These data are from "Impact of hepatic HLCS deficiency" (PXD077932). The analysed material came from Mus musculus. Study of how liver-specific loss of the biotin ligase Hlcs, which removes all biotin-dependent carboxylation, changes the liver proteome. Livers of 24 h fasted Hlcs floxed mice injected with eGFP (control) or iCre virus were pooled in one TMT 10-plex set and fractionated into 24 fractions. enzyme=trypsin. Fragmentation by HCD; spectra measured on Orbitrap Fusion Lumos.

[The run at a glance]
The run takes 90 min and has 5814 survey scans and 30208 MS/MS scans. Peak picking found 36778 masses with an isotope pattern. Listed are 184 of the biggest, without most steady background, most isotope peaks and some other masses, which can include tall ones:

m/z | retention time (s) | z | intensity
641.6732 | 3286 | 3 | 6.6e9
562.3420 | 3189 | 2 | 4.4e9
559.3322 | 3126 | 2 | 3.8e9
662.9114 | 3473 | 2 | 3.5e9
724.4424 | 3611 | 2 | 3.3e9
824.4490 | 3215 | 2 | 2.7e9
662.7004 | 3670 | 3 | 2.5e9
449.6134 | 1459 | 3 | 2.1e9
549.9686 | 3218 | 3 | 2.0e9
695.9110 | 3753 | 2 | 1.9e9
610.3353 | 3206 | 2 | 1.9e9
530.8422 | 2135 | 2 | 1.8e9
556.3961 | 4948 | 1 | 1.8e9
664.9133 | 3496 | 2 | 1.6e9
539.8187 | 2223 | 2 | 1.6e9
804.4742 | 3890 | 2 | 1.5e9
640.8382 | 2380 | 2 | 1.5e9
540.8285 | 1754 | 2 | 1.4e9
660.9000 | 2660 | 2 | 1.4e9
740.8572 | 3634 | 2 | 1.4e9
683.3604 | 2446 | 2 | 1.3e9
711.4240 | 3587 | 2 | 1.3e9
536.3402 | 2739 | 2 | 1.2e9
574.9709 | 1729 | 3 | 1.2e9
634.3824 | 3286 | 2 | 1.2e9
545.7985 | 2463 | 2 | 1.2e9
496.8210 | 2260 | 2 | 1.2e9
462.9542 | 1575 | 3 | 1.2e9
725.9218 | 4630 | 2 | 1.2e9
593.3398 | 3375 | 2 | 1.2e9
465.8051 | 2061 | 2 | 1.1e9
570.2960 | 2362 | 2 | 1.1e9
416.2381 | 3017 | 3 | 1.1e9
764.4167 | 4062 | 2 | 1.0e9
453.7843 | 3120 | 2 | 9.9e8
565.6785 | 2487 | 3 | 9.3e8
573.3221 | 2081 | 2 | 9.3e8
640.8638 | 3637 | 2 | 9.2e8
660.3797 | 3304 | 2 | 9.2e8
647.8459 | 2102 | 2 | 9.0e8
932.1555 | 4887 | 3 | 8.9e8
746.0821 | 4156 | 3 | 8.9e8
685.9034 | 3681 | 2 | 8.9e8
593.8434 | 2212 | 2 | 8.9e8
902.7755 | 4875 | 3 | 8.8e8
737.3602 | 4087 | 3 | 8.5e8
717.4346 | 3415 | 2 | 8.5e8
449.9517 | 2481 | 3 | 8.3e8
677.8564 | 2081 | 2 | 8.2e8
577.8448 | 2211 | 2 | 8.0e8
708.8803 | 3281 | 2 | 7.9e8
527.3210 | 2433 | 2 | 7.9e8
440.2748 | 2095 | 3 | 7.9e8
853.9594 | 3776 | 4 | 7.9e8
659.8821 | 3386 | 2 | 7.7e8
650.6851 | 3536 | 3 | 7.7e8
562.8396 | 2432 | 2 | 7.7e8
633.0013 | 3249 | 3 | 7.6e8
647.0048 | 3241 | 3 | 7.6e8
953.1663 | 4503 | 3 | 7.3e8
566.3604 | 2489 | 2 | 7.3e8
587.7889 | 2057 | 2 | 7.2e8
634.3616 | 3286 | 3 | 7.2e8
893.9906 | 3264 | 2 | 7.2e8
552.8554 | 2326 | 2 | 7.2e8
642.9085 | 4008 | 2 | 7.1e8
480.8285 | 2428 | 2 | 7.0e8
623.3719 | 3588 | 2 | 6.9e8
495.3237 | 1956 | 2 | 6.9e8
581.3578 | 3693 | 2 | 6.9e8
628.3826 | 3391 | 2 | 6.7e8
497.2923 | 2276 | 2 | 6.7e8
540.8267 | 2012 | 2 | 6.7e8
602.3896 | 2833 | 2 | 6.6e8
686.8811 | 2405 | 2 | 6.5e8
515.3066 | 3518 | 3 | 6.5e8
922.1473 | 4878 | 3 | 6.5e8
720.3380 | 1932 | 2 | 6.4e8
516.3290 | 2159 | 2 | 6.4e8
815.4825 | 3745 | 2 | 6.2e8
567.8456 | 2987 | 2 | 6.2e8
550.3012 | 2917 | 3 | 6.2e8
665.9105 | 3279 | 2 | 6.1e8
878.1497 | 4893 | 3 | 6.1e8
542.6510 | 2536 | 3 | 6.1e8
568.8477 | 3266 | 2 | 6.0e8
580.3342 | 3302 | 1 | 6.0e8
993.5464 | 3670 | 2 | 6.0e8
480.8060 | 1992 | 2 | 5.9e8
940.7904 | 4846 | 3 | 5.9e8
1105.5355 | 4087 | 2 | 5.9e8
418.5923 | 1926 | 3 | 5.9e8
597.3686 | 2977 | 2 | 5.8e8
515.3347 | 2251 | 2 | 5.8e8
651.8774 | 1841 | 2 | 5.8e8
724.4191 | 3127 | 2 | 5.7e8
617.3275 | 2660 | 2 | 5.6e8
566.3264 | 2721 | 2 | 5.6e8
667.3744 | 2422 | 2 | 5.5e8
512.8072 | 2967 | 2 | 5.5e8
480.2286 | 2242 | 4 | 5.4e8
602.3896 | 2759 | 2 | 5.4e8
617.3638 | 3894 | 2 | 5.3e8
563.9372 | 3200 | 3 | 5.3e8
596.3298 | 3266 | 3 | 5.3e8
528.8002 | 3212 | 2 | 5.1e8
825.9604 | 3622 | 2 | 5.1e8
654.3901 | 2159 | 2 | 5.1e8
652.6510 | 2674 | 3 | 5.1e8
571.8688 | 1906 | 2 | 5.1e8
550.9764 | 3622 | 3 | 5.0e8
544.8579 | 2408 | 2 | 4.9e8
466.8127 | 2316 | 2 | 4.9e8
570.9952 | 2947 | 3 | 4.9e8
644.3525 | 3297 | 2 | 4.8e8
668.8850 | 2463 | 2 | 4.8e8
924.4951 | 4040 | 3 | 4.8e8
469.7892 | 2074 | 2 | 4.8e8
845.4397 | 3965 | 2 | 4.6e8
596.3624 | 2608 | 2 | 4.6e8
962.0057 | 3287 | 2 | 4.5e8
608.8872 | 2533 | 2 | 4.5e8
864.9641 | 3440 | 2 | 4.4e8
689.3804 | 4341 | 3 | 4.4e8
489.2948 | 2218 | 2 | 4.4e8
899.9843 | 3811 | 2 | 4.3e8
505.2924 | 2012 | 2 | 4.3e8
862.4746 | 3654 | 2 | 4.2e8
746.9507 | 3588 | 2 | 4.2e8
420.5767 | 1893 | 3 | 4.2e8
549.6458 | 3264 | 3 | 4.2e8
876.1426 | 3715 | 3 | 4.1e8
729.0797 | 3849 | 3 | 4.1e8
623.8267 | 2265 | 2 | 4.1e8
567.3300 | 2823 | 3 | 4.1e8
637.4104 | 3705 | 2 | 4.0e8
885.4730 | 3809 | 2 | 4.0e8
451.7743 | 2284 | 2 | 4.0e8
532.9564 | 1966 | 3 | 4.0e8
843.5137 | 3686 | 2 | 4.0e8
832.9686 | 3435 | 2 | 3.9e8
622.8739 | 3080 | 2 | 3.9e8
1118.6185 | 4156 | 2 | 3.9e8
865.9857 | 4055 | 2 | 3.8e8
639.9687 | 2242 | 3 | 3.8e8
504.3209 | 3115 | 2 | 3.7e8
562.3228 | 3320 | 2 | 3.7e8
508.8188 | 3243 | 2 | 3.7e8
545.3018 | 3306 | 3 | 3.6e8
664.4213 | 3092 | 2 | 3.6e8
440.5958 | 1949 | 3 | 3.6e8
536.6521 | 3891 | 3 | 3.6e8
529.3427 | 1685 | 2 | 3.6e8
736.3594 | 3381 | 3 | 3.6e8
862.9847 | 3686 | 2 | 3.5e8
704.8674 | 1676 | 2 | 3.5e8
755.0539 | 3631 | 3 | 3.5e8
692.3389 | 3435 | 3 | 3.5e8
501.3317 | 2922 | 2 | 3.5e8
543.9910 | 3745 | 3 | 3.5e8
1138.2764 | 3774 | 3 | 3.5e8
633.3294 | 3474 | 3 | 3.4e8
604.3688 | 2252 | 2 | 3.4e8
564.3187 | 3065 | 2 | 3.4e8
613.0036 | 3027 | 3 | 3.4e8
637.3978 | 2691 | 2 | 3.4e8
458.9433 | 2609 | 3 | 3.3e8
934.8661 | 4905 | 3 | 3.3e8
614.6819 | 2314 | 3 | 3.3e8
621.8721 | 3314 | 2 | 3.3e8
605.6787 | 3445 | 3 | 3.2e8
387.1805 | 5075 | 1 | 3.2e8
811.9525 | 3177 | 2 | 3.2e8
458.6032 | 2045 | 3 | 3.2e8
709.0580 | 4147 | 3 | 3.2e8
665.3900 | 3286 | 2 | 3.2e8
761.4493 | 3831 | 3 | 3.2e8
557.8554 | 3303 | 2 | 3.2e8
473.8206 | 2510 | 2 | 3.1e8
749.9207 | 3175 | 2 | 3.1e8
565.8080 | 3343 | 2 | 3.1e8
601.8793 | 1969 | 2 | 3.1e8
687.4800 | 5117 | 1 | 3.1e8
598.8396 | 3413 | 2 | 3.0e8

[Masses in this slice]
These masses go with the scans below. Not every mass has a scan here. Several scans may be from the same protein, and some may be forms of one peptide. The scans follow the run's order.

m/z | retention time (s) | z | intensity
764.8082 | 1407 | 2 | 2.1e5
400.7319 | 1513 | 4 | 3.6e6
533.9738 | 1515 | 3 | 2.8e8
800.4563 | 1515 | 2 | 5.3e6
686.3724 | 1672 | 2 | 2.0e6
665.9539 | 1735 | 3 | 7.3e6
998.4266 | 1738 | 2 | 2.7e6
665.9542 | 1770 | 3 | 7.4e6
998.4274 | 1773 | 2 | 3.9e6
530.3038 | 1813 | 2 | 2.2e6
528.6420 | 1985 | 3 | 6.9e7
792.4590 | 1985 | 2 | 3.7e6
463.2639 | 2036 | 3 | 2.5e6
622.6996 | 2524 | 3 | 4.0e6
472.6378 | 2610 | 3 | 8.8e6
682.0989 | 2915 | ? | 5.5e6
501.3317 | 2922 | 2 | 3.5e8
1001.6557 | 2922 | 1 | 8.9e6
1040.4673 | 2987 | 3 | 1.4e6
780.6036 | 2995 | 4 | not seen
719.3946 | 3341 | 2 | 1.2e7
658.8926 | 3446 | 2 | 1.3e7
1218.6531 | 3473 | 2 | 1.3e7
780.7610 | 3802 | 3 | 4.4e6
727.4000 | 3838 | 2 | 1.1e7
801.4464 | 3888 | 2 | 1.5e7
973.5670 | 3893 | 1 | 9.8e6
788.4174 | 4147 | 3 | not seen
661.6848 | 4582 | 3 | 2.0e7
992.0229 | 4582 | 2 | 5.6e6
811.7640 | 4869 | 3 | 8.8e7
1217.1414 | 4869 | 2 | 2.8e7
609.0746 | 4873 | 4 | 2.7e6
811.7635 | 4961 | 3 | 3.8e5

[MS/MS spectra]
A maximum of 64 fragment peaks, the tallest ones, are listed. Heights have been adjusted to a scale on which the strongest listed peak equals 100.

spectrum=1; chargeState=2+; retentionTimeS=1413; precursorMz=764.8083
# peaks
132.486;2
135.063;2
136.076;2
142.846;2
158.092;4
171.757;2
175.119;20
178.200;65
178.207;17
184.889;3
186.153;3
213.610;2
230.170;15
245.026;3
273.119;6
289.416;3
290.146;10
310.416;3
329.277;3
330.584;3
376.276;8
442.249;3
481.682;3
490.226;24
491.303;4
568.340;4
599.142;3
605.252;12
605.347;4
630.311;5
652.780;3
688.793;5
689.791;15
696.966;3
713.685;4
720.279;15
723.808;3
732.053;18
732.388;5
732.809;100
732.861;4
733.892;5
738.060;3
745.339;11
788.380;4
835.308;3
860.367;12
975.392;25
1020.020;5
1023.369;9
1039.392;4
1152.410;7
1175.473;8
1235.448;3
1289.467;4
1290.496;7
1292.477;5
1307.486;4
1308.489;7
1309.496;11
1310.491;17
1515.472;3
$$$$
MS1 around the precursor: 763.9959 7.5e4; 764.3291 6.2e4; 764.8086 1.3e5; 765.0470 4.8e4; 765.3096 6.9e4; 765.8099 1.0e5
Identified fragments: 175.12 = y1, 290.15 = y2, 490.23 = y4, 605.25 = y5, 720.28 = y6, 835.31 = y7, 1023.37 = y9, 1152.41 = y10, 1039.39 = b7, 158.09 = y1-NH3, 273.12 = y2-NH3, 442.25 = b2-CH4SO, 630.31 = b4-CH4SO, 745.34 = b5-CH4SO, 860.37 = b6-CH4SO, 975.39 = b7-CH4SO, 1175.47 = b9-CH4SO, 1290.50 = b10-CH4SO, 732.81 = parent-CH4SO 2+, 230.17 = tag ion
Top candidate: (tmt)-M(ox)EGMDDDAEDR
Posterior probability: 99%
From: Tight junction protein 2 (Tjp2, Q9Z0U1)

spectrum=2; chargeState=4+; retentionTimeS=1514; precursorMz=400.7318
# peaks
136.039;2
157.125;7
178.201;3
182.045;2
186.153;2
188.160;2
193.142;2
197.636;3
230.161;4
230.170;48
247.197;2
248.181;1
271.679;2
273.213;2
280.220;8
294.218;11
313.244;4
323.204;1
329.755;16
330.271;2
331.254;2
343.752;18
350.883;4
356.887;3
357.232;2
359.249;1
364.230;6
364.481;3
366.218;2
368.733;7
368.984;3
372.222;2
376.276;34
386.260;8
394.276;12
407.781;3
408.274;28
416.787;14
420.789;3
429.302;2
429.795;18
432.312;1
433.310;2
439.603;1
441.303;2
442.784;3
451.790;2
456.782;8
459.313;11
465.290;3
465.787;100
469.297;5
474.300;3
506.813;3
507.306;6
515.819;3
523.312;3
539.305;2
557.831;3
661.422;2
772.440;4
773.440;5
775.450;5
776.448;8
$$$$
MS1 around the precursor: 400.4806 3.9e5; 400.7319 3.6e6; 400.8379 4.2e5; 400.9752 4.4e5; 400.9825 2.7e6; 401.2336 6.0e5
Identified fragments: 376.28 = y1, 523.31 = y2, 294.22 = b1 2+, 343.75 = b2 2+, 408.27 = b3 2+, 465.79 = b4 2+, 539.31 = b5 2+, 359.25 = y1-NH3, 459.31 = y2-CH4SO, 456.78 = b4-H2O 2+, 230.17 = tag ion
Top candidate: (tmt)-K(tmt)VEDM(ox)M(ox)K(tmt)
Posterior probability: 99%
From: Elongation factor 2 (Eef2, P58252)

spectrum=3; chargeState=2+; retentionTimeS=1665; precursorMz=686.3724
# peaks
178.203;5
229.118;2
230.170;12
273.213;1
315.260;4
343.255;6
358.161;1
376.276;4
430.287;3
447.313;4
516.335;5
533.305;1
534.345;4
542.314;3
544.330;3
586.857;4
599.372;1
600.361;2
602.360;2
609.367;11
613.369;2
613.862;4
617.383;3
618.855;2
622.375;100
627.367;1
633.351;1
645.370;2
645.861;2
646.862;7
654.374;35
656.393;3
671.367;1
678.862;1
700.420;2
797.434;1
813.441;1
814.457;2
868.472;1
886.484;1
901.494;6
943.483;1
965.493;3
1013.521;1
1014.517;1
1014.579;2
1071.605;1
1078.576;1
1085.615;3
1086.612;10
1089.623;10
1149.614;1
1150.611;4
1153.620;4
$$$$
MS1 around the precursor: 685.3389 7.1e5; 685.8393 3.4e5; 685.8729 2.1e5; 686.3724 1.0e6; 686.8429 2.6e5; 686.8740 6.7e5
Identified fragments: 376.28 = y1, 447.31 = y2, 534.35 = y3, 343.26 = b1, 430.29 = b2, 544.33 = b3, 617.38 = y4-CH4SO, 965.49 = y7-CH4SO, 627.37 = b4-CH4SO, 315.26 = a1, 516.34 = a3, 654.37 = parent-CH4SO 2+, 230.17 = tag ion
Top candidate: (tmt)-LSNM(ox)M(ox)SAK(tmt)
Posterior probability: 90%
From: Sphingosine-1-phosphate lyase 1 (Sgpl1, Q8R0X7)

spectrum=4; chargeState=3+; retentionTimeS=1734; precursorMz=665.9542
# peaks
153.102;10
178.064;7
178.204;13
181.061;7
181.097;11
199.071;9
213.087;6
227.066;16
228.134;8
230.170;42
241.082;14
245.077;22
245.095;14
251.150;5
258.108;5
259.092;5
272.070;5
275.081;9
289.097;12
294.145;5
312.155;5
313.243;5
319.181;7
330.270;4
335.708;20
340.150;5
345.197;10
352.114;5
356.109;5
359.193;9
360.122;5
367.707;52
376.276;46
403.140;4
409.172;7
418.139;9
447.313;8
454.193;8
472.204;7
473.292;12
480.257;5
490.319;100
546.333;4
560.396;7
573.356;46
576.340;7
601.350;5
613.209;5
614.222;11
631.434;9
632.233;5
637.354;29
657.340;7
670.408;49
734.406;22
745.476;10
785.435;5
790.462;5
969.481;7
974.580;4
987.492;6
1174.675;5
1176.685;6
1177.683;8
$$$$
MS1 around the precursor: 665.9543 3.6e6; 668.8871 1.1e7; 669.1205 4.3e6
Identified fragments: 376.28 = y1, 490.32 = y2, 637.35 = y3, 319.18 = y3 2+, 734.41 = y4, 367.71 = y4 2+, 245.08 = b2, 472.20 = b4, 632.23 = b5, 473.29 = y2-NH3, 573.36 = y3-CH4SO, 670.41 = y4-CH4SO, 335.71 = y4-CH4SO 2+, 359.19 = y4-NH3 2+, 785.44 = y5-CH4SO, 227.07 = b2-H2O, 340.15 = b3-H2O, 454.19 = b4-H2O, 614.22 = b5-H2O, 213.09 = DP internal, 228.13 = LN internal, 241.08 = EE-H2O internal, 245.10 = PM(ox) internal, 258.11 = QE internal, 259.09 = EE internal, 275.08 = NC(cam) internal, 289.10 = C(cam)Q internal, 360.12 = DPM(ox) internal, 403.14 = NC(cam)Q internal, 418.14 = C(cam)QE internal, 230.17 = tag ion
Top candidate: EDLNC(cam)QEEEDPM(ox)NK(tmt)
Posterior probability: 99%
From: Eukaryotic translation initiation factor 3 subunit G (Eif3g, Q9Z1D1)

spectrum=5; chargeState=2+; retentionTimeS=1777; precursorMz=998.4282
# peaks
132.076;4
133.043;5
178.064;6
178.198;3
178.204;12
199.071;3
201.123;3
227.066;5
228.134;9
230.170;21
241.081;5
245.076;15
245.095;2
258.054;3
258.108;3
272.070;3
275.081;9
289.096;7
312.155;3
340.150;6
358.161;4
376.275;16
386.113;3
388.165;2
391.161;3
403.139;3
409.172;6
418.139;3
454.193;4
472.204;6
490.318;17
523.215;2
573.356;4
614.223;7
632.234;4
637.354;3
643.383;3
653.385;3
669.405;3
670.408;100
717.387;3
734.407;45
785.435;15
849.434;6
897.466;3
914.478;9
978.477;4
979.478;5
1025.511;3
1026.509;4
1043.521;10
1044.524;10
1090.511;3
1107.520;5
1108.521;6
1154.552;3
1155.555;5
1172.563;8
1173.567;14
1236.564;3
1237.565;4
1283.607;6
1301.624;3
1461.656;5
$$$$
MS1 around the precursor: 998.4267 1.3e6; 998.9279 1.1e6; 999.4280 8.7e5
Same neutral mass as scan 4, at another charge. Recurring here: scan 4's b2, b4, b5, y1, y2, y3 and y4.
Identified fragments: 376.28 = y1, 490.32 = y2, 637.35 = y3, 734.41 = y4, 849.43 = y5, 978.48 = y6, 1107.52 = y7, 1236.56 = y8, 245.08 = b2, 358.16 = b3, 472.20 = b4, 632.23 = b5, 573.36 = y3-CH4SO, 670.41 = y4-CH4SO, 717.39 = y4-NH3, 785.44 = y5-CH4SO, 914.48 = y6-CH4SO, 1043.52 = y7-CH4SO, 1172.56 = y8-CH4SO, 227.07 = b2-H2O, 340.15 = b3-H2O, 454.19 = b4-H2O, 614.22 = b5-H2O, 388.17 = LNC(cam) internal, 403.14 = NC(cam)Q internal, 418.14 = C(cam)QE internal, 133.04 = imm(C(cam)), 230.17 = tag ion, 1044.52 = y7-CH4SO iso1, 1108.52 = y7 iso1, 1237.57 = y8 iso1
Top candidate: EDLNC(cam)QEEEDPM(ox)NK(tmt)
Posterior probability: 99%
From: Eukaryotic translation initiation factor 3 subunit G (Eif3g, Q9Z1D1)

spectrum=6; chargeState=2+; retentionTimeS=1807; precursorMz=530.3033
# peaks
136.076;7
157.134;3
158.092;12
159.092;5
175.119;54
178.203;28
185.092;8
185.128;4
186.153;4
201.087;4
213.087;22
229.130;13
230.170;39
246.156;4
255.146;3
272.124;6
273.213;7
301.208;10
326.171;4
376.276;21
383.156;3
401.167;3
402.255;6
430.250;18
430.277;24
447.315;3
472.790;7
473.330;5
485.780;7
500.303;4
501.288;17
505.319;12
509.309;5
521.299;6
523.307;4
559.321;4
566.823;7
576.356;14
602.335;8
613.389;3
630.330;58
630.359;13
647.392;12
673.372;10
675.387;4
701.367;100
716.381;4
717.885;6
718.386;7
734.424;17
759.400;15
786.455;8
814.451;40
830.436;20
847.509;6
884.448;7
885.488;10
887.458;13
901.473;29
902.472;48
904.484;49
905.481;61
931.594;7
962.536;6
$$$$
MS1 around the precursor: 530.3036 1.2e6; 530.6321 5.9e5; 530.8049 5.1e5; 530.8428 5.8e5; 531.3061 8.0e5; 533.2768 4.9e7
Identified fragments: 175.12 = y1, 246.16 = y2, 430.28 = y4, 559.32 = y5, 630.36 = y6, 759.40 = y7, 301.21 = b1, 430.25 = b2, 501.29 = b3, 630.33 = b4, 701.37 = b5, 814.45 = b6, 885.49 = b7, 158.09 = y1-NH3, 229.13 = y2-NH3, 273.21 = a1, 402.26 = a2, 602.34 = a4, 673.37 = a5, 786.46 = a6, 521.30 = parent-H2O 2+, 157.13 = AL-CO internal, 185.13 = AL internal, 201.09 = EA internal, 272.12 = AEA internal, 401.17 = EAEA internal, 230.17 = tag ion
Top candidate: (tmt)-AEAEALAR
Posterior probability: 99%
From: Acyl-coenzyme A thioesterase MBLAC2 (Mblac2, Q8BL86)

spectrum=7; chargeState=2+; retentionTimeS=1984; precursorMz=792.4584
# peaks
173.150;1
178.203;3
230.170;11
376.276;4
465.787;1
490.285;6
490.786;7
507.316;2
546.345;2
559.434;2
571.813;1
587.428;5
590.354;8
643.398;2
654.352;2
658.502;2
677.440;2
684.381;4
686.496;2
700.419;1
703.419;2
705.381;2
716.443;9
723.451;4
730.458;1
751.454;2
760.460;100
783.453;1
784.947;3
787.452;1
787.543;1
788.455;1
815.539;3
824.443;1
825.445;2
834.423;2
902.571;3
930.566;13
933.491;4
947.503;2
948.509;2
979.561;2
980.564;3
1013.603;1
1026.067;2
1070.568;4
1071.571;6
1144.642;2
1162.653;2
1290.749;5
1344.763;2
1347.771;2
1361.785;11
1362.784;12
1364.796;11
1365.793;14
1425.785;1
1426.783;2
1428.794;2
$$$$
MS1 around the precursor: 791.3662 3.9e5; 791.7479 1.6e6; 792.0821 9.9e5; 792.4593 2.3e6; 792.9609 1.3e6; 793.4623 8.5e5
Compared with scan 2, this peptide measures about 16.00 Da lighter. The peaks in common include scan 2's b4 2+ and y1. Moved by the same mass: scan 2's y2 to 507.32.
Identified fragments: 376.28 = y1, 507.32 = y2, 654.35 = y3, 587.43 = b1, 686.50 = b2, 815.54 = b3, 930.57 = b4, 465.79 = b4 2+, 490.29 = y2-NH3, 590.35 = y3-CH4SO, 705.38 = y4-CH4SO, 834.42 = y5-CH4SO, 933.49 = y6-CH4SO, 1013.60 = b5-CH4SO, 1144.64 = b6-CH4SO, 559.43 = a1, 658.50 = a2, 787.54 = a3, 902.57 = a4, 760.46 = parent-CH4SO 2+, 783.45 = parent-H2O 2+, 230.17 = tag ion
Top candidate: (tmt)-K(tmt)VEDM(ox)MK(tmt)
Posterior probability: 90%
From: Elongation factor 2 (Eef2, P58252)

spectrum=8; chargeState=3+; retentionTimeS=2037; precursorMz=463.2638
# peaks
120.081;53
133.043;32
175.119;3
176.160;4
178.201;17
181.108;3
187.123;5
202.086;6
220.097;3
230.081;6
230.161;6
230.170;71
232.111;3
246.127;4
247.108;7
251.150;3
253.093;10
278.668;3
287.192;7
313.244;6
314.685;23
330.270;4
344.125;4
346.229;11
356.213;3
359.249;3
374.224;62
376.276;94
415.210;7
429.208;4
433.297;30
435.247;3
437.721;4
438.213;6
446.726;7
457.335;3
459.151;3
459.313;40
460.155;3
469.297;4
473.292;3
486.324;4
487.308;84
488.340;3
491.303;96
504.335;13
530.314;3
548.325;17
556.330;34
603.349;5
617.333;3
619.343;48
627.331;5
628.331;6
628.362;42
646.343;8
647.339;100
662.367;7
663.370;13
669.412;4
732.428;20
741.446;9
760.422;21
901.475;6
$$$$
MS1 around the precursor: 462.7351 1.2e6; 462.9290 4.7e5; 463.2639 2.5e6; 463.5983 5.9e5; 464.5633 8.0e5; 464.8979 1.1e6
Identified fragments: 376.28 = y1, 491.30 = y2, 628.36 = y3, 314.69 = y3 2+, 741.45 = y4, 901.48 = y5, 287.19 = b1, 374.22 = b2, 487.31 = b3, 647.34 = b4, 760.42 = b5, 359.25 = y1-NH3, 473.29 = y2-H2O, 356.21 = b2-H2O, 469.30 = b3-H2O, 346.23 = a2, 459.31 = a3, 619.34 = a4, 732.43 = a5, 251.15 = LH internal, 253.09 = HD internal, 133.04 = imm(C(cam)), 230.17 = tag ion
Top candidate: (tmt)-GSIC(cam)LHDK(tmt)
Posterior probability: 99%
From: Acyl-coenzyme A thioesterase MBLAC2 (Mblac2, Q8BL86)

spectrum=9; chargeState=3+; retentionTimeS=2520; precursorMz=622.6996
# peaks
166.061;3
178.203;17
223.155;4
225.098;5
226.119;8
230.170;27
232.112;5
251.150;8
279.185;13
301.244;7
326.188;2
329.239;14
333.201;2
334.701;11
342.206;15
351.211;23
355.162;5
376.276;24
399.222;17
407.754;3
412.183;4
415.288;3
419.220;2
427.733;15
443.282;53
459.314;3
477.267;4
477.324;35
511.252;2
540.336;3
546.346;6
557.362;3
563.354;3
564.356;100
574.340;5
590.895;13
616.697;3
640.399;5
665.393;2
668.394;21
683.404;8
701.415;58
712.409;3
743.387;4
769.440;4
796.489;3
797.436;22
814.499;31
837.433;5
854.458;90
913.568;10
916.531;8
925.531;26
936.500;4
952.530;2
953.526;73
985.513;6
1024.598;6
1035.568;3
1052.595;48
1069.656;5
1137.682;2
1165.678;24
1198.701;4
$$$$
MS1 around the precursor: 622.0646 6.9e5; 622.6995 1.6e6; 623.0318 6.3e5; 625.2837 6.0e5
Identified fragments: 376.28 = y1, 477.32 = y2, 564.36 = y3, 701.42 = y4, 351.21 = y4 2+, 814.50 = y5, 407.75 = y5 2+, 913.57 = y6, 1069.66 = y8, 1198.70 = y9, 712.41 = y11 2+, 329.24 = b1, 443.28 = b2, 540.34 = b3, 668.39 = b4, 797.44 = b5, 854.46 = b6, 953.53 = b7, 1052.60 = b8, 1165.68 = b9, 459.31 = y2-H2O, 546.35 = y3-H2O, 683.40 = y4-H2O, 342.21 = y4-H2O 2+, 796.49 = y5-H2O, 837.43 = b6-NH3, 936.50 = b7-NH3, 1035.57 = b8-NH3, 301.24 = a1, 415.29 = a2, 640.40 = a4, 769.44 = a5, 925.53 = a7, 1024.60 = a8, 1137.68 = a9, 616.70 = parent-H2O 3+, 223.16 = LH-CO internal, 225.10 = HS internal, 226.12 = PQ internal, 251.15 = LH internal, 355.16 = PQE internal, 412.18 = PQEG internal, 511.25 = PQEGV internal, 230.17 = tag ion
Top candidate: (tmt)-VNPQEGVVLHSTK(tmt)
Posterior probability: 99%
From: Bifunctional UDP-N-acetylglucosamine 2-epimerase/N-acetylmannosamine kinase (Gne, Q91WG8)

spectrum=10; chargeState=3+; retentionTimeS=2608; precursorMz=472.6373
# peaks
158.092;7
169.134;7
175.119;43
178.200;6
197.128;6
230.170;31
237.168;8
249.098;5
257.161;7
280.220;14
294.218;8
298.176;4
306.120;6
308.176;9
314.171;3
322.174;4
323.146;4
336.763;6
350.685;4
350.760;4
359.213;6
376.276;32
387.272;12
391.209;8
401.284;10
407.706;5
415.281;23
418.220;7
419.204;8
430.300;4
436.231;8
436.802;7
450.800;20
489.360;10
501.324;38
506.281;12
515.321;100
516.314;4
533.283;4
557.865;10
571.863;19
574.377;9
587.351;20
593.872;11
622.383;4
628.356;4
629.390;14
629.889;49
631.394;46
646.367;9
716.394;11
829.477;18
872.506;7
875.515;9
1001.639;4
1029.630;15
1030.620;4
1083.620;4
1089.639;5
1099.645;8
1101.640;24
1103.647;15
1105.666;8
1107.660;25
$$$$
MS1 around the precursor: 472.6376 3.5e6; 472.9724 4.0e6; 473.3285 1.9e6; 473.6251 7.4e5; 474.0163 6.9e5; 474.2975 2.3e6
Identified fragments: 175.12 = y1, 387.27 = y3, 516.31 = y4, 587.35 = y5, 716.39 = y6, 829.48 = y7, 294.22 = b1 2+, 350.76 = b2 2+, 415.28 = b3 2+, 450.80 = b4 2+, 1029.63 = b5, 515.32 = b5 2+, 571.86 = b6 2+, 158.09 = y1-NH3, 257.16 = y2-NH3, 1001.64 = a5, 314.17 = LEA internal, 230.17 = tag ion
Top candidate: (tmt)-K(tmt)LEAEIVR
Posterior probability: 99%
From: Sphingosine-1-phosphate lyase 1 (Sgpl1, Q8R0X7)

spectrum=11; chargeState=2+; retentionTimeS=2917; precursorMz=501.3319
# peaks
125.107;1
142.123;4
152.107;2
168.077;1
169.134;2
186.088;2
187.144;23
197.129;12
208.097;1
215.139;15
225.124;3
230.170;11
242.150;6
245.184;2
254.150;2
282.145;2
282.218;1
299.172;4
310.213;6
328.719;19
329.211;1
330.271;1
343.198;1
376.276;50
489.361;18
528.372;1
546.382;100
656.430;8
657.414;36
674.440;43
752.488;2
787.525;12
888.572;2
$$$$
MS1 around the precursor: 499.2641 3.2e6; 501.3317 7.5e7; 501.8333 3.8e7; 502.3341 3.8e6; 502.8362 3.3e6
Identified fragments: 376.28 = y1, 489.36 = y2, 546.38 = y3, 674.44 = y4, 787.53 = y5, 888.57 = y6, 215.14 = b2, 528.37 = y3-H2O, 656.43 = y4-H2O, 657.41 = y4-NH3, 329.21 = y4-NH3 2+, 197.13 = b2-H2O, 310.21 = b3-H2O, 187.14 = a2, 186.09 = QG internal, 242.15 = IQ internal, 299.17 = IQG internal, 343.20 = TIQ internal, 230.17 = tag ion
Top candidate: LTIQGLK(tmt)
Posterior probability: 99%
From: Aconitate hydratase, mitochondrial (Aco2, Q99KI0)

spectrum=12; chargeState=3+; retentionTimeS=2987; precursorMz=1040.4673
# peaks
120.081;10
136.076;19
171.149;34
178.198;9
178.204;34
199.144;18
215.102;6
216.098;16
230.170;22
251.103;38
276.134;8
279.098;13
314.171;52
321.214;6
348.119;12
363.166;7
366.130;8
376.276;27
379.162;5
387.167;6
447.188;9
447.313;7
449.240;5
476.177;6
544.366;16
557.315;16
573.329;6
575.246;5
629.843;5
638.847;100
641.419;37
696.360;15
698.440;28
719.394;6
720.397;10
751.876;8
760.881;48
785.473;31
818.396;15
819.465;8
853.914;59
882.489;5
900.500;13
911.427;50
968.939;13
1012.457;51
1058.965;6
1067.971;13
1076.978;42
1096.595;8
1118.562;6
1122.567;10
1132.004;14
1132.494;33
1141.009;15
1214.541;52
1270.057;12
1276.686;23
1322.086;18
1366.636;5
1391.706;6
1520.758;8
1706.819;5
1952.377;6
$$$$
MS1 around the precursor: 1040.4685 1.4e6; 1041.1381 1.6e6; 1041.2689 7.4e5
Identified fragments: 376.28 = y1, 447.31 = y2, 544.37 = y3, 641.42 = y4, 321.21 = y4 2+, 698.44 = y5, 785.47 = y6, 900.50 = y7, 557.32 = y9 2+, 1276.69 = y10, 638.85 = y10 2+, 1391.71 = y11, 696.36 = y11 2+, 1520.76 = y12, 760.88 = y12 2+, 818.40 = y13 2+, 1706.82 = y14, 853.91 = y14 2+, 911.43 = y15 2+, 968.94 = y16 2+, 1012.46 = y17 2+, 1076.98 = y18 2+, 1141.01 = y19 2+, 1214.54 = y20 2+, 1322.09 = y22 2+, 199.14 = b2, 314.17 = b3, 882.49 = y7-H2O, 1096.60 = y9-NH3, 629.84 = y10-H2O 2+, 751.88 = y12-H2O 2+, 1067.97 = y18-H2O 2+, 1132.00 = y19-H2O 2+, 1132.49 = y19-NH3 2+, 1270.06 = y21-NH3 2+, 171.15 = a2, 215.10 = VD internal, 216.10 = SQ internal, 251.10 = YS internal, 276.13 = QF internal, 279.10 = DY internal, 348.12 = DYS-H2O internal, 363.17 = SQF internal, 366.13 = DYS internal, 379.16 = YSQ internal, 120.08 = imm(F), 136.08 = imm(Y), 230.17 = tag ion
Top candidate: VVDYSQFQESDDADEDYGRDSGPPAK(tmt)
Posterior probability: 99%
From: Nuclear ubiquitous casein and cyclin-dependent kinase substrate 1 (Nucks1, Q80XU3)

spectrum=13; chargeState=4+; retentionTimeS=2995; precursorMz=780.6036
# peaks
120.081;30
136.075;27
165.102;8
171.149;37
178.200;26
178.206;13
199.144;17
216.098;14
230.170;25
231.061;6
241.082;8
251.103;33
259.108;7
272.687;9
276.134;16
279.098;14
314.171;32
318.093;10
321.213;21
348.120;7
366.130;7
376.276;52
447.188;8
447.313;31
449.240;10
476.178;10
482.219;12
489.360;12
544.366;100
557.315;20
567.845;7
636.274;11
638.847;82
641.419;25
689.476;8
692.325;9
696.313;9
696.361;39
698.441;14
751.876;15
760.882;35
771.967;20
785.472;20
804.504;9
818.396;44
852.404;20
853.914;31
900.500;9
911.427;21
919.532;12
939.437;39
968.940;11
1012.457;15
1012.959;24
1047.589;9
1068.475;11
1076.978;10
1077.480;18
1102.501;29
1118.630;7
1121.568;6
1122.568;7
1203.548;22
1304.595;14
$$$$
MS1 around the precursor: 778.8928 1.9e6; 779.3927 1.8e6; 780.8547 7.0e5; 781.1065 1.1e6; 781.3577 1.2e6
Same neutral mass as scan 12, at another charge and at about the same time. Shared peaks include scan 12's y11 2+, y12 2+, y13 2+, y14 2+, y15 2+, y16 2+, y17 2+ and y18 2+.
Identified fragments: 376.28 = y1, 447.31 = y2, 544.37 = y3, 272.69 = y3 2+, 641.42 = y4, 321.21 = y4 2+, 698.44 = y5, 785.47 = y6, 900.50 = y7, 557.32 = y9 2+, 638.85 = y10 2+, 696.36 = y11 2+, 760.88 = y12 2+, 818.40 = y13 2+, 853.91 = y14 2+, 911.43 = y15 2+, 968.94 = y16 2+, 1012.46 = y17 2+, 1076.98 = y18 2+, 199.14 = b2, 314.17 = b3, 692.33 = b6, 751.88 = y12-H2O 2+, 1068.48 = y18-NH3 2+, 171.15 = a2, 216.10 = SQ internal, 231.06 = DD internal, 251.10 = YS internal, 276.13 = QF internal, 279.10 = DY internal, 318.09 = SDD internal, 348.12 = DYS-H2O internal, 366.13 = DYS internal, 120.08 = imm(F), 136.08 = imm(Y), 230.17 = tag ion, 1012.96 = y17 2+ iso1, 1077.48 = y18 2+ iso1
Top candidate: VVDYSQFQESDDADEDYGRDSGPPAK(tmt)
Posterior probability: 99%
From: Nuclear ubiquitous casein and cyclin-dependent kinase substrate 1 (Nucks1, Q80XU3)

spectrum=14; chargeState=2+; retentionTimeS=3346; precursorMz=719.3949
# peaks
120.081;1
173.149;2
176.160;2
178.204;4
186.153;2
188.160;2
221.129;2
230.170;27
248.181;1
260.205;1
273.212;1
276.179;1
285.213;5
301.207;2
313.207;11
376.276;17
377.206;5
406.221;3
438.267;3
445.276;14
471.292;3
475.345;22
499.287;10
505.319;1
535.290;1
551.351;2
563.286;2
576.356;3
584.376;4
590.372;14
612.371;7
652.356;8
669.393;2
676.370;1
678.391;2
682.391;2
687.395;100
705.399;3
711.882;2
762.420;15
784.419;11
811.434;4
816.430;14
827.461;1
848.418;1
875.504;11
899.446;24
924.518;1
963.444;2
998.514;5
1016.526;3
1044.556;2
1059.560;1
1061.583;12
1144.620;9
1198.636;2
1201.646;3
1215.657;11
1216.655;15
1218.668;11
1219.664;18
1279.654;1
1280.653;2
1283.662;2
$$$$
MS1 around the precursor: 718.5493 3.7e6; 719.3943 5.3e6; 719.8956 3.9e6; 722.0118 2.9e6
Identified fragments: 376.28 = y1, 475.35 = y2, 590.37 = y3, 705.40 = y4, 762.42 = y5, 875.50 = y6, 1061.58 = y7, 377.21 = b1, 563.29 = b2, 676.37 = b3, 848.42 = b5, 963.44 = b6, 1044.56 = y7-NH3, 499.29 = b2-CH4SO, 612.37 = b3-CH4SO, 669.39 = b4-CH4SO, 784.42 = b5-CH4SO, 899.45 = b6-CH4SO, 998.51 = b7-CH4SO, 535.29 = a2, 687.40 = parent-CH4SO 2+, 230.17 = tag ion
Top candidate: (tmt)-M(ox)WLGDDVK(tmt)
Posterior probability: 99%
From: Bifunctional UDP-N-acetylglucosamine 2-epimerase/N-acetylmannosamine kinase (Gne, Q91WG8)

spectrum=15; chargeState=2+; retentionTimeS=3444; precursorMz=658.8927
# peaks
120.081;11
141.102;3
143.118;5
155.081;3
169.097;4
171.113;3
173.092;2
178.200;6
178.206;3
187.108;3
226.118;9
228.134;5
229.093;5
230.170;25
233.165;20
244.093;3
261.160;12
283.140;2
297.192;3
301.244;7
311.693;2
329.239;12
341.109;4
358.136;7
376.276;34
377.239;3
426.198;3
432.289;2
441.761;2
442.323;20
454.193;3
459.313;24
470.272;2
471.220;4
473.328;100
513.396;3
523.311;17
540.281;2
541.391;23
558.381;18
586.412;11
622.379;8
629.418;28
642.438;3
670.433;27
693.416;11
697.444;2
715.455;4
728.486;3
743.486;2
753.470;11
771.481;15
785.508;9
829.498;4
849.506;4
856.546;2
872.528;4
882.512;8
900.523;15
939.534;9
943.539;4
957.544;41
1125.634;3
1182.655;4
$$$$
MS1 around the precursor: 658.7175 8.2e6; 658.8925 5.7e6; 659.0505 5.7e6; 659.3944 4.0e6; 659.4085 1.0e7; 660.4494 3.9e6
Identified fragments: 376.28 = y1, 473.33 = y2, 586.41 = y3, 715.46 = y4, 829.50 = y5, 943.54 = y6, 261.16 = b2, 697.44 = y4-H2O, 470.27 = b4-H2O, 233.17 = a2, 358.14 = NNE internal, 471.22 = LNNE internal, 120.08 = imm(F), 230.17 = tag ion
Top candidate: FLLNNEIPK(tmt)
Posterior probability: 99%
From: Caspase-8 (Casp8, O89110)

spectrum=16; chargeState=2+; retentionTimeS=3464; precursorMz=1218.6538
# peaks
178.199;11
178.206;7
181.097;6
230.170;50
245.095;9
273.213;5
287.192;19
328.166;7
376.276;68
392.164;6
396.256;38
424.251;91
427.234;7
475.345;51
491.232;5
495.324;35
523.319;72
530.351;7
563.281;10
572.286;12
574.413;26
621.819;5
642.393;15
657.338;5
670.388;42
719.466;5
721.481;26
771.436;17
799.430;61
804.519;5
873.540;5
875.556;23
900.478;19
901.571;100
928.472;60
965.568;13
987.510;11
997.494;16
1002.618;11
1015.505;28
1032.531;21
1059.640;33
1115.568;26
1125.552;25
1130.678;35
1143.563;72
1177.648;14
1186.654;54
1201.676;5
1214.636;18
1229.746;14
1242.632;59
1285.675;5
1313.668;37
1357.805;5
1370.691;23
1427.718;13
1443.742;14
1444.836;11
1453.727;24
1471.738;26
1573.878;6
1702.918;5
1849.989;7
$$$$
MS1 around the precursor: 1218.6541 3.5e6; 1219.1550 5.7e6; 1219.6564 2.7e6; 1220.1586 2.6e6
Identified fragments: 376.28 = y1, 475.35 = y2, 574.41 = y3, 721.48 = y4, 965.57 = y6, 287.19 = b1, 424.25 = b2, 523.32 = b3, 670.39 = b4, 799.43 = b5, 928.47 = b6, 1015.51 = b7, 1143.56 = b8, 1242.63 = b9, 621.82 = b9 2+, 1313.67 = b10, 657.34 = b10 2+, 1370.69 = b11, 1471.74 = b12, 804.52 = y5-CH4SO, 901.57 = y6-CH4SO, 1002.62 = y7-CH4SO, 1059.64 = y8-CH4SO, 1130.68 = y9-CH4SO, 1177.65 = y9-NH3, 1229.75 = y10-CH4SO, 1357.81 = y11-CH4SO, 1444.84 = y12-CH4SO, 1573.88 = y13-CH4SO, 1702.92 = y14-CH4SO, 1849.99 = y15-CH4SO, 997.49 = b7-H2O, 1125.55 = b8-H2O, 1453.73 = b12-H2O, 396.26 = a2, 495.32 = a3, 642.39 = a4, 771.44 = a5, 900.48 = a6, 987.51 = a7, 1115.57 = a8, 1214.64 = a9, 1285.68 = a10, 1443.74 = a12, 1186.65 = parent-CH4SO 2+, 245.10 = PM(ox) internal, 392.16 = PM(ox)F internal, 491.23 = PM(ox)FV internal, 230.17 = tag ion
Top candidate: (tmt)-GHVFEESQVAGTPM(ox)FVVK(tmt)
Posterior probability: 99%
From: Elongation factor 2 (Eef2, P58252)

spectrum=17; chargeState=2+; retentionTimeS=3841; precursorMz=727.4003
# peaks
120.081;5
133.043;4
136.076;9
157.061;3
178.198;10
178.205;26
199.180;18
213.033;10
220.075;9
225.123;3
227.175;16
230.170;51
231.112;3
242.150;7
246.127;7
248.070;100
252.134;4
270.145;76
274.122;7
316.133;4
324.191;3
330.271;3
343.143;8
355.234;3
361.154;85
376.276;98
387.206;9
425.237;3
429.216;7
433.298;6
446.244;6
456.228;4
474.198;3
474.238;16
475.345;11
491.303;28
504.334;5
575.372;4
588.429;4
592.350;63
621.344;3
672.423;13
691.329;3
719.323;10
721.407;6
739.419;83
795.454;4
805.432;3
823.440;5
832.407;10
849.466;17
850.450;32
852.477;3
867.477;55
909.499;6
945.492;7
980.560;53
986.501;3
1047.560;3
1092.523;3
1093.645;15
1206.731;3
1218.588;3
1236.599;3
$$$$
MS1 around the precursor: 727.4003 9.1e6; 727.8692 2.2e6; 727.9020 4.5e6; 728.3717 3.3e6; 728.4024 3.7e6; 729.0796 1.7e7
Identified fragments: 376.28 = y1, 491.30 = y2, 592.35 = y3, 739.42 = y4, 867.48 = y5, 980.56 = y6, 1093.65 = y7, 1206.73 = y8, 248.07 = b2, 361.15 = b3, 474.24 = b4, 721.41 = y4-H2O, 849.47 = y5-H2O, 850.45 = y5-NH3, 425.24 = y5-H2O 2+, 343.14 = b3-H2O, 456.23 = b4-H2O, 945.49 = b8-H2O, 220.08 = a2, 446.24 = a4, 199.18 = LL-CO internal, 227.18 = LL internal, 242.15 = LQ internal, 246.13 = C(cam)L-CO internal, 274.12 = C(cam)L internal, 355.23 = LLQ internal, 387.21 = C(cam)LL internal, 120.08 = imm(F), 133.04 = imm(C(cam)), 230.17 = tag ion
Top candidate: SC(cam)LLLQFTDK(tmt)
Posterior probability: 99%
From: Ras-related protein Rab-2A (Rab2a, P53994) (or a close relative)

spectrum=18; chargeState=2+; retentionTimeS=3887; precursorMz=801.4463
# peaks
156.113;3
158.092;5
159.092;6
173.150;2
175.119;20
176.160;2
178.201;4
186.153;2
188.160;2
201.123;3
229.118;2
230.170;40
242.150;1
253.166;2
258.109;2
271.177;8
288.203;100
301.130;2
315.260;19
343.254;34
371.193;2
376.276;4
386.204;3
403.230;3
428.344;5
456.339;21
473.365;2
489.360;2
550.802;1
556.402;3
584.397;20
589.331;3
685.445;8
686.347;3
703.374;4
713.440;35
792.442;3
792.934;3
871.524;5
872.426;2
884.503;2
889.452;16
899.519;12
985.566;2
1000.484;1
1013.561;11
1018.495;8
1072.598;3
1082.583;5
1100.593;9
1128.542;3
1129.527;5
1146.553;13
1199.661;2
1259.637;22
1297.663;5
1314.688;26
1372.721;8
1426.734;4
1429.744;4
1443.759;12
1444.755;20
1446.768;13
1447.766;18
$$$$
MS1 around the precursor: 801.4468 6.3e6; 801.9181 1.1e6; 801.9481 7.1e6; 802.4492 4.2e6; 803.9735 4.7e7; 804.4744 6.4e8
Identified fragments: 175.12 = y1, 288.20 = y2, 403.23 = y3, 589.33 = y5, 703.37 = y6, 889.45 = y7, 1018.50 = y8, 1146.55 = y9, 1259.64 = y10, 343.25 = b1, 456.34 = b2, 584.40 = b3, 713.44 = b4, 899.52 = b5, 1013.56 = b6, 1100.59 = b7, 1199.66 = b8, 1314.69 = b9, 158.09 = y1-NH3, 271.18 = y2-NH3, 386.20 = y3-NH3, 686.35 = y6-NH3, 872.43 = y7-NH3, 1000.48 = y8-H2O, 1128.54 = y9-H2O, 1129.53 = y9-NH3, 1082.58 = b7-H2O, 1297.66 = b9-NH3, 315.26 = a1, 428.34 = a2, 556.40 = a3, 685.45 = a4, 871.52 = a5, 985.57 = a6, 1072.60 = a7, 792.44 = parent-H2O 2+, 792.93 = parent-NH3 2+, 201.12 = DL-CO internal, 229.12 = DL internal, 242.15 = IQ internal, 258.11 = QE internal, 301.13 = WN internal, 371.19 = IQE internal, 159.09 = imm(W), 230.17 = tag ion
Top candidate: (tmt)-LIQEWNSVDLR
Posterior probability: 99%
From: Bifunctional UDP-N-acetylglucosamine 2-epimerase/N-acetylmannosamine kinase (Gne, Q91WG8)

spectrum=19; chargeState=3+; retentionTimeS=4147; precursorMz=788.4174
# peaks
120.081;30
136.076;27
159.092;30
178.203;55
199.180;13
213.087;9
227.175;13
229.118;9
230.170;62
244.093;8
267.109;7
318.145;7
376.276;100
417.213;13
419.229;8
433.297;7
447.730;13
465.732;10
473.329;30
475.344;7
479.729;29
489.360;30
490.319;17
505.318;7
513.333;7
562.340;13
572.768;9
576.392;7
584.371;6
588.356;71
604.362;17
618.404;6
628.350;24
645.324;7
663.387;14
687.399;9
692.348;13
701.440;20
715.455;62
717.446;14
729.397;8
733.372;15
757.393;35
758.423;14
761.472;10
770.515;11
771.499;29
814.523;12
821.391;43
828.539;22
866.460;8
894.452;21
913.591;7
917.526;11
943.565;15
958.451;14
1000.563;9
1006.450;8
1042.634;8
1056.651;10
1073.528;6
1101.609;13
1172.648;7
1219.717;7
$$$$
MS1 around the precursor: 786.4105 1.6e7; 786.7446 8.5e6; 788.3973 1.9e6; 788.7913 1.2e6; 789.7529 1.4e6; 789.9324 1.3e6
Identified fragments: 376.28 = y1, 489.36 = y2, 618.40 = y3, 715.46 = y4, 828.54 = y5, 943.57 = y6, 1056.65 = y7, 1219.72 = y8, 692.35 = b4, 821.39 = b5, 958.45 = b6, 479.73 = b6 2+, 572.77 = b7 2+, 628.35 = b4-CH4SO, 757.39 = b5-CH4SO, 894.45 = b6-CH4SO, 136.08 = imm(Y), 159.09 = imm(W), 230.17 = tag ion
Top candidate: (tmt)-M(ox)ISDEHWYLDLPELK(tmt)
Posterior probability: 99%
From: M-phase phosphoprotein 6 (Mphosph6, Q9D1Q1)

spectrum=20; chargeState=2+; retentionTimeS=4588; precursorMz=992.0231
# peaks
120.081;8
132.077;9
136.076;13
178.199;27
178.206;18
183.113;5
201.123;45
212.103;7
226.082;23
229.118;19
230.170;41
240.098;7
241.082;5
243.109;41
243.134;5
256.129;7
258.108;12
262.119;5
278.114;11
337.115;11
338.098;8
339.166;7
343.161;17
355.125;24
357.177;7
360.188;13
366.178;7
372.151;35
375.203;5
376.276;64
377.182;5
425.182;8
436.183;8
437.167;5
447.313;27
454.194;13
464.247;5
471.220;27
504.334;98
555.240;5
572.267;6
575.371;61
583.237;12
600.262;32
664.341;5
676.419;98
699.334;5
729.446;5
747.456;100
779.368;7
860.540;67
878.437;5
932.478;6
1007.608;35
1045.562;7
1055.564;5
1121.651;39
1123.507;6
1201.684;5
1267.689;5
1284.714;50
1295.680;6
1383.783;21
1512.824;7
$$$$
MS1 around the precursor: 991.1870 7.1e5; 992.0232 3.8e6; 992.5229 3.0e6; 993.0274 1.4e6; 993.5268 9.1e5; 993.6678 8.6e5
Identified fragments: 376.28 = y1, 447.31 = y2, 504.33 = y3, 575.37 = y4, 676.42 = y5, 747.46 = y6, 860.54 = y7, 1007.61 = y8, 1121.65 = y9, 1284.71 = y10, 1383.78 = y11, 1512.82 = y12, 229.12 = b2, 343.16 = b3, 471.22 = b4, 600.26 = b5, 699.33 = b6, 1123.51 = b9, 729.45 = y6-H2O, 1267.69 = y10-NH3, 454.19 = b4-NH3, 583.24 = b5-NH3, 201.12 = a2, 572.27 = a5, 240.10 = QE-H2O internal, 243.11 = NQ internal, 258.11 = QE internal, 262.12 = NF internal, 278.11 = YN internal, 339.17 = QEV-H2O internal, 357.18 = QEV internal, 372.15 = NQE internal, 375.20 = NFL internal, 377.18 = VYN internal, 425.18 = YNF internal, 120.08 = imm(F), 136.08 = imm(Y), 230.17 = tag ion
Top candidate: DINQEVYNFLATAGAK(tmt)
Posterior probability: 99%
From: Aconitate hydratase, mitochondrial (Aco2, Q99KI0)

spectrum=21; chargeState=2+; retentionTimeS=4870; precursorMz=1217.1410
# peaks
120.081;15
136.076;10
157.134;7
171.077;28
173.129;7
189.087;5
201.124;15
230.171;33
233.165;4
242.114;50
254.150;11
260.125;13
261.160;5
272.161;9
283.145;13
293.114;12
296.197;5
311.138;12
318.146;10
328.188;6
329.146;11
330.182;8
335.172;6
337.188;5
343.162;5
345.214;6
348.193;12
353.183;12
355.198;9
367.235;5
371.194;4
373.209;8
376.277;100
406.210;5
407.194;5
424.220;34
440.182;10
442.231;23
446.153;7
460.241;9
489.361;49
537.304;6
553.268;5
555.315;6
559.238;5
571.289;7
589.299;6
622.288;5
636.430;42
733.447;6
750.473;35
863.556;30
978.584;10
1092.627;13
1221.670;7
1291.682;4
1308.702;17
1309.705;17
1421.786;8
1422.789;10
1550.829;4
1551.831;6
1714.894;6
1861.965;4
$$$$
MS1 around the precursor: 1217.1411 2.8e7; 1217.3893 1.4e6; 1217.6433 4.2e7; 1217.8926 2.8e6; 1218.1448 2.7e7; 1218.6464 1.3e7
Identified fragments: 376.28 = y1, 489.36 = y2, 636.43 = y3, 750.47 = y4, 863.56 = y5, 978.58 = y6, 1092.63 = y7, 1221.67 = y8, 1308.70 = y9, 1421.79 = y10, 1550.83 = y11, 189.09 = b2, 260.13 = b3, 373.21 = b4, 460.24 = b5, 733.45 = y4-NH3, 1291.68 = y9-NH3, 171.08 = b2-H2O, 242.11 = b3-H2O, 355.20 = b4-H2O, 442.23 = b5-H2O, 555.32 = b6-H2O, 345.21 = a4, 173.13 = IS-CO internal, 201.12 = IS internal, 233.17 = LF-CO internal, 254.15 = AIS-H2O internal, 261.16 = LF internal, 272.16 = AIS internal, 283.15 = FY-CO internal, 293.11 = YE internal, 311.14 = FY internal, 330.18 = SLF-H2O internal, 343.16 = NDL internal, 348.19 = SLF internal, 424.22 = LFY internal, 440.18 = FYE internal, 446.15 = SEND internal, 553.27 = LFYE internal, 120.08 = imm(F), 136.08 = imm(Y), 230.17 = tag ion, 1309.71 = y9 iso1, 1422.79 = y10 iso1, 1551.83 = y11 iso1
Top candidate: STAISLFYELSENDLNFIK(tmt)
Posterior probability: 99%
From: Elongation factor 2 (Eef2, P58252)

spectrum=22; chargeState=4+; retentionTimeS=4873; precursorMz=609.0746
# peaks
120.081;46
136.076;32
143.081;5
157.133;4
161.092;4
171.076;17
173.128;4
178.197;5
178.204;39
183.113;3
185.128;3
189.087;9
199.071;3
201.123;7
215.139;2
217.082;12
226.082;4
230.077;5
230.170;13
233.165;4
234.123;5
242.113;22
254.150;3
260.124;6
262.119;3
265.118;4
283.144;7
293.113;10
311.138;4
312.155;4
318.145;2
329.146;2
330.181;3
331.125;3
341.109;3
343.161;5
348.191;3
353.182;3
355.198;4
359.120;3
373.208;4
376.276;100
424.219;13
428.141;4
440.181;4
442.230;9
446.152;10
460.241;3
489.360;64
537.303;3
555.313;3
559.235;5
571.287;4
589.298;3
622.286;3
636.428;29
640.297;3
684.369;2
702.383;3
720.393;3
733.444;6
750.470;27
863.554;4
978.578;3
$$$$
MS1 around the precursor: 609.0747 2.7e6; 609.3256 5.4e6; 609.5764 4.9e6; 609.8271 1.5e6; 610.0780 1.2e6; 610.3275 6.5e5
The same neutral mass as scan 21, in a different charge state and at about the same time. Shared peaks include scan 21's b4, b5, y1, y2, y3, y4, y5 and y6.
Identified fragments: 376.28 = y1, 489.36 = y2, 636.43 = y3, 750.47 = y4, 863.55 = y5, 978.58 = y6, 189.09 = b2, 260.12 = b3, 373.21 = b4, 460.24 = b5, 720.39 = b7, 733.44 = y4-NH3, 171.08 = b2-H2O, 242.11 = b3-H2O, 355.20 = b4-H2O, 442.23 = b5-H2O, 555.31 = b6-H2O, 702.38 = b7-H2O, 161.09 = a2, 157.13 = AI-CO internal, 173.13 = IS-CO internal, 183.11 = IS-H2O internal, 185.13 = AI internal, 199.07 = SE-H2O internal, 201.12 = IS internal, 217.08 = SE internal, 230.08 = ND internal, 234.12 = NF-CO internal, 262.12 = NF internal, 265.12 = YE-CO internal, 283.14 = FY-CO internal, 293.11 = YE internal, 311.14 = FY internal, 330.18 = SLF-H2O internal, 331.13 = SEN internal, 341.11 = END-H2O internal, 343.16 = NDL internal, 348.19 = SLF internal, 359.12 = END internal, 440.18 = FYE internal, 446.15 = SEND internal, 120.08 = imm(F), 136.08 = imm(Y), 230.17 = tag ion
Top candidate: STAISLFYELSENDLNFIK(tmt)
Posterior probability: 99%
From: Elongation factor 2 (Eef2, P58252)

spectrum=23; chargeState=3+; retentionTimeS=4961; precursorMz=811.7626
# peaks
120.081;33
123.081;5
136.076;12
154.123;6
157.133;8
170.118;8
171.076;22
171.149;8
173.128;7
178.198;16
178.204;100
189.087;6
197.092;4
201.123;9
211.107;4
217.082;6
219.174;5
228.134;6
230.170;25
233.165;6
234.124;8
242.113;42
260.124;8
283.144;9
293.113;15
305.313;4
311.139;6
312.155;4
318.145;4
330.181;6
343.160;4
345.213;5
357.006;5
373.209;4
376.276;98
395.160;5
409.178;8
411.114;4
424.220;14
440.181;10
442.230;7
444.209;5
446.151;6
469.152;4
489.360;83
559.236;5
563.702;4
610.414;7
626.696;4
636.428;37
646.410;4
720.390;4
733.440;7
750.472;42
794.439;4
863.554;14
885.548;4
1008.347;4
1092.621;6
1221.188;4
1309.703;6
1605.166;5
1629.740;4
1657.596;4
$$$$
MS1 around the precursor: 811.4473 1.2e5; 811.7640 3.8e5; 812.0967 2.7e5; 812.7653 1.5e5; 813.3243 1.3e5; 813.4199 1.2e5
Same neutral mass as scan 21, in a different charge state, but 2 min later. The peaks in common include scan 21's b3, b4, y1, y2, y3, y4, y5 and y7.
Identified fragments: 376.28 = y1, 489.36 = y2, 636.43 = y3, 750.47 = y4, 863.55 = y5, 1092.62 = y7, 189.09 = b2, 260.12 = b3, 373.21 = b4, 720.39 = b7, 733.44 = y4-NH3, 171.08 = b2-H2O, 242.11 = b3-H2O, 442.23 = b5-H2O, 345.21 = a4, 173.13 = IS-CO internal, 201.12 = IS internal, 217.08 = SE internal, 228.13 = LN internal, 283.14 = FY-CO internal, 293.11 = YE internal, 311.14 = FY internal, 343.16 = NDL internal, 424.22 = LFY internal, 440.18 = FYE internal, 444.21 = LSEN internal, 446.15 = SEND internal, 120.08 = imm(F), 136.08 = imm(Y), 230.17 = tag ion
Top candidate: STAISLFYELSENDLNFIK(tmt)
Posterior probability: 99%
From: Elongation factor 2 (Eef2, P58252)

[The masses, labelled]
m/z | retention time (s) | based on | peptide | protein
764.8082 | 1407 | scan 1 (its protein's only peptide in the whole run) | (tmt)-M(ox)EGMDDDAEDR | Tjp2 (rests on one peptide)
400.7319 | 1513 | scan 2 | (tmt)-K(tmt)VEDM(ox)M(ox)K(tmt) | Eef2
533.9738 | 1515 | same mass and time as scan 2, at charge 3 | (tmt)-K(tmt)VEDM(ox)M(ox)K(tmt) | Eef2
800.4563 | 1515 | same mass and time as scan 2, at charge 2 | (tmt)-K(tmt)VEDM(ox)M(ox)K(tmt) | Eef2
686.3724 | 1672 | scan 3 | (tmt)-LSNM(ox)M(ox)SAK(tmt) | Sgpl1
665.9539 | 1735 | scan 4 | EDLNC(cam)QEEEDPM(ox)NK(tmt) | Eif3g
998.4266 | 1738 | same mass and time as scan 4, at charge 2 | EDLNC(cam)QEEEDPM(ox)NK(tmt) | Eif3g
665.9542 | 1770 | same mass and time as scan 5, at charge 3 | EDLNC(cam)QEEEDPM(ox)NK(tmt) | Eif3g
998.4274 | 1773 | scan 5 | EDLNC(cam)QEEEDPM(ox)NK(tmt) | Eif3g
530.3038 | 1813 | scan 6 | (tmt)-AEAEALAR | Mblac2
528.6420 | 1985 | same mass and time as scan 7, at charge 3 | (tmt)-K(tmt)VEDM(ox)MK(tmt) | Eef2
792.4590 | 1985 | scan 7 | (tmt)-K(tmt)VEDM(ox)MK(tmt) | Eef2
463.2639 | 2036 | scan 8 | (tmt)-GSIC(cam)LHDK(tmt) | Mblac2
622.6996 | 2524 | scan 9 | (tmt)-VNPQEGVVLHSTK(tmt) | Gne
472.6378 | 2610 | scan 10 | (tmt)-K(tmt)LEAEIVR | Sgpl1
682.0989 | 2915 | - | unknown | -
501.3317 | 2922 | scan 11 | LTIQGLK(tmt) | Aco2
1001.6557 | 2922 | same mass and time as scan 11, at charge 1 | LTIQGLK(tmt) | Aco2
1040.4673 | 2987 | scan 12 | VVDYSQFQESDDADEDYGRDSGPPAK(tmt) | Nucks1
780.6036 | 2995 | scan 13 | VVDYSQFQESDDADEDYGRDSGPPAK(tmt) | Nucks1
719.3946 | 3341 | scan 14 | (tmt)-M(ox)WLGDDVK(tmt) | Gne
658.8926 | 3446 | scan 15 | FLLNNEIPK(tmt) | Casp8
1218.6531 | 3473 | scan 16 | (tmt)-GHVFEESQVAGTPM(ox)FVVK(tmt) | Eef2
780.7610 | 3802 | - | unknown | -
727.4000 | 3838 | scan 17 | SC(cam)LLLQFTDK(tmt) | Rab2a (or a close relative)
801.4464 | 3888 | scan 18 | (tmt)-LIQEWNSVDLR | Gne
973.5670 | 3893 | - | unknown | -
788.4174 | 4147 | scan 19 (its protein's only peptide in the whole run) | (tmt)-M(ox)ISDEHWYLDLPELK(tmt) | Mphosph6 (rests on one peptide)
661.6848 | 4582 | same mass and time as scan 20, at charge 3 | DINQEVYNFLATAGAK(tmt) | Aco2
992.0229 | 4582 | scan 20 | DINQEVYNFLATAGAK(tmt) | Aco2
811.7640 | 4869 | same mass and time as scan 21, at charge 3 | STAISLFYELSENDLNFIK(tmt) | Eef2
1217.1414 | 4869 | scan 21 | STAISLFYELSENDLNFIK(tmt) | Eef2
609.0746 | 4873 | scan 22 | STAISLFYELSENDLNFIK(tmt) | Eef2
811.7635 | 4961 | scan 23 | STAISLFYELSENDLNFIK(tmt) | Eef2

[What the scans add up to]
- Scans 2, 7, 16, 21, 22 and 23: 3 peptides of Elongation factor 2 (Eef2, P58252). These scans cover residues 72-90, 252-258 and 768-785 of its 858 residues.
- Scans 3 and 10: 2 peptides of Sphingosine-1-phosphate lyase 1 (Sgpl1, Q8R0X7). These scans cover residues 183-190 and 463-470 of its 568 residues.
- Scans 6 and 8: 2 peptides of Acyl-coenzyme A thioesterase MBLAC2 (Mblac2, Q8BL86). These scans cover residues 103-110 and 173-180 of its 279 residues.
- Scans 9, 14 and 18: 3 peptides of Bifunctional UDP-N-acetylglucosamine 2-epimerase/N-acetylmannosamine kinase (Gne, Q91WG8). These scans cover residues 203-210 and 478-501 of its 722 residues.
- Scans 11 and 20: 2 peptides of Aconitate hydratase, mitochondrial (Aco2, Q99KI0). These scans cover residues 145-160 and 724-730 of its 780 residues.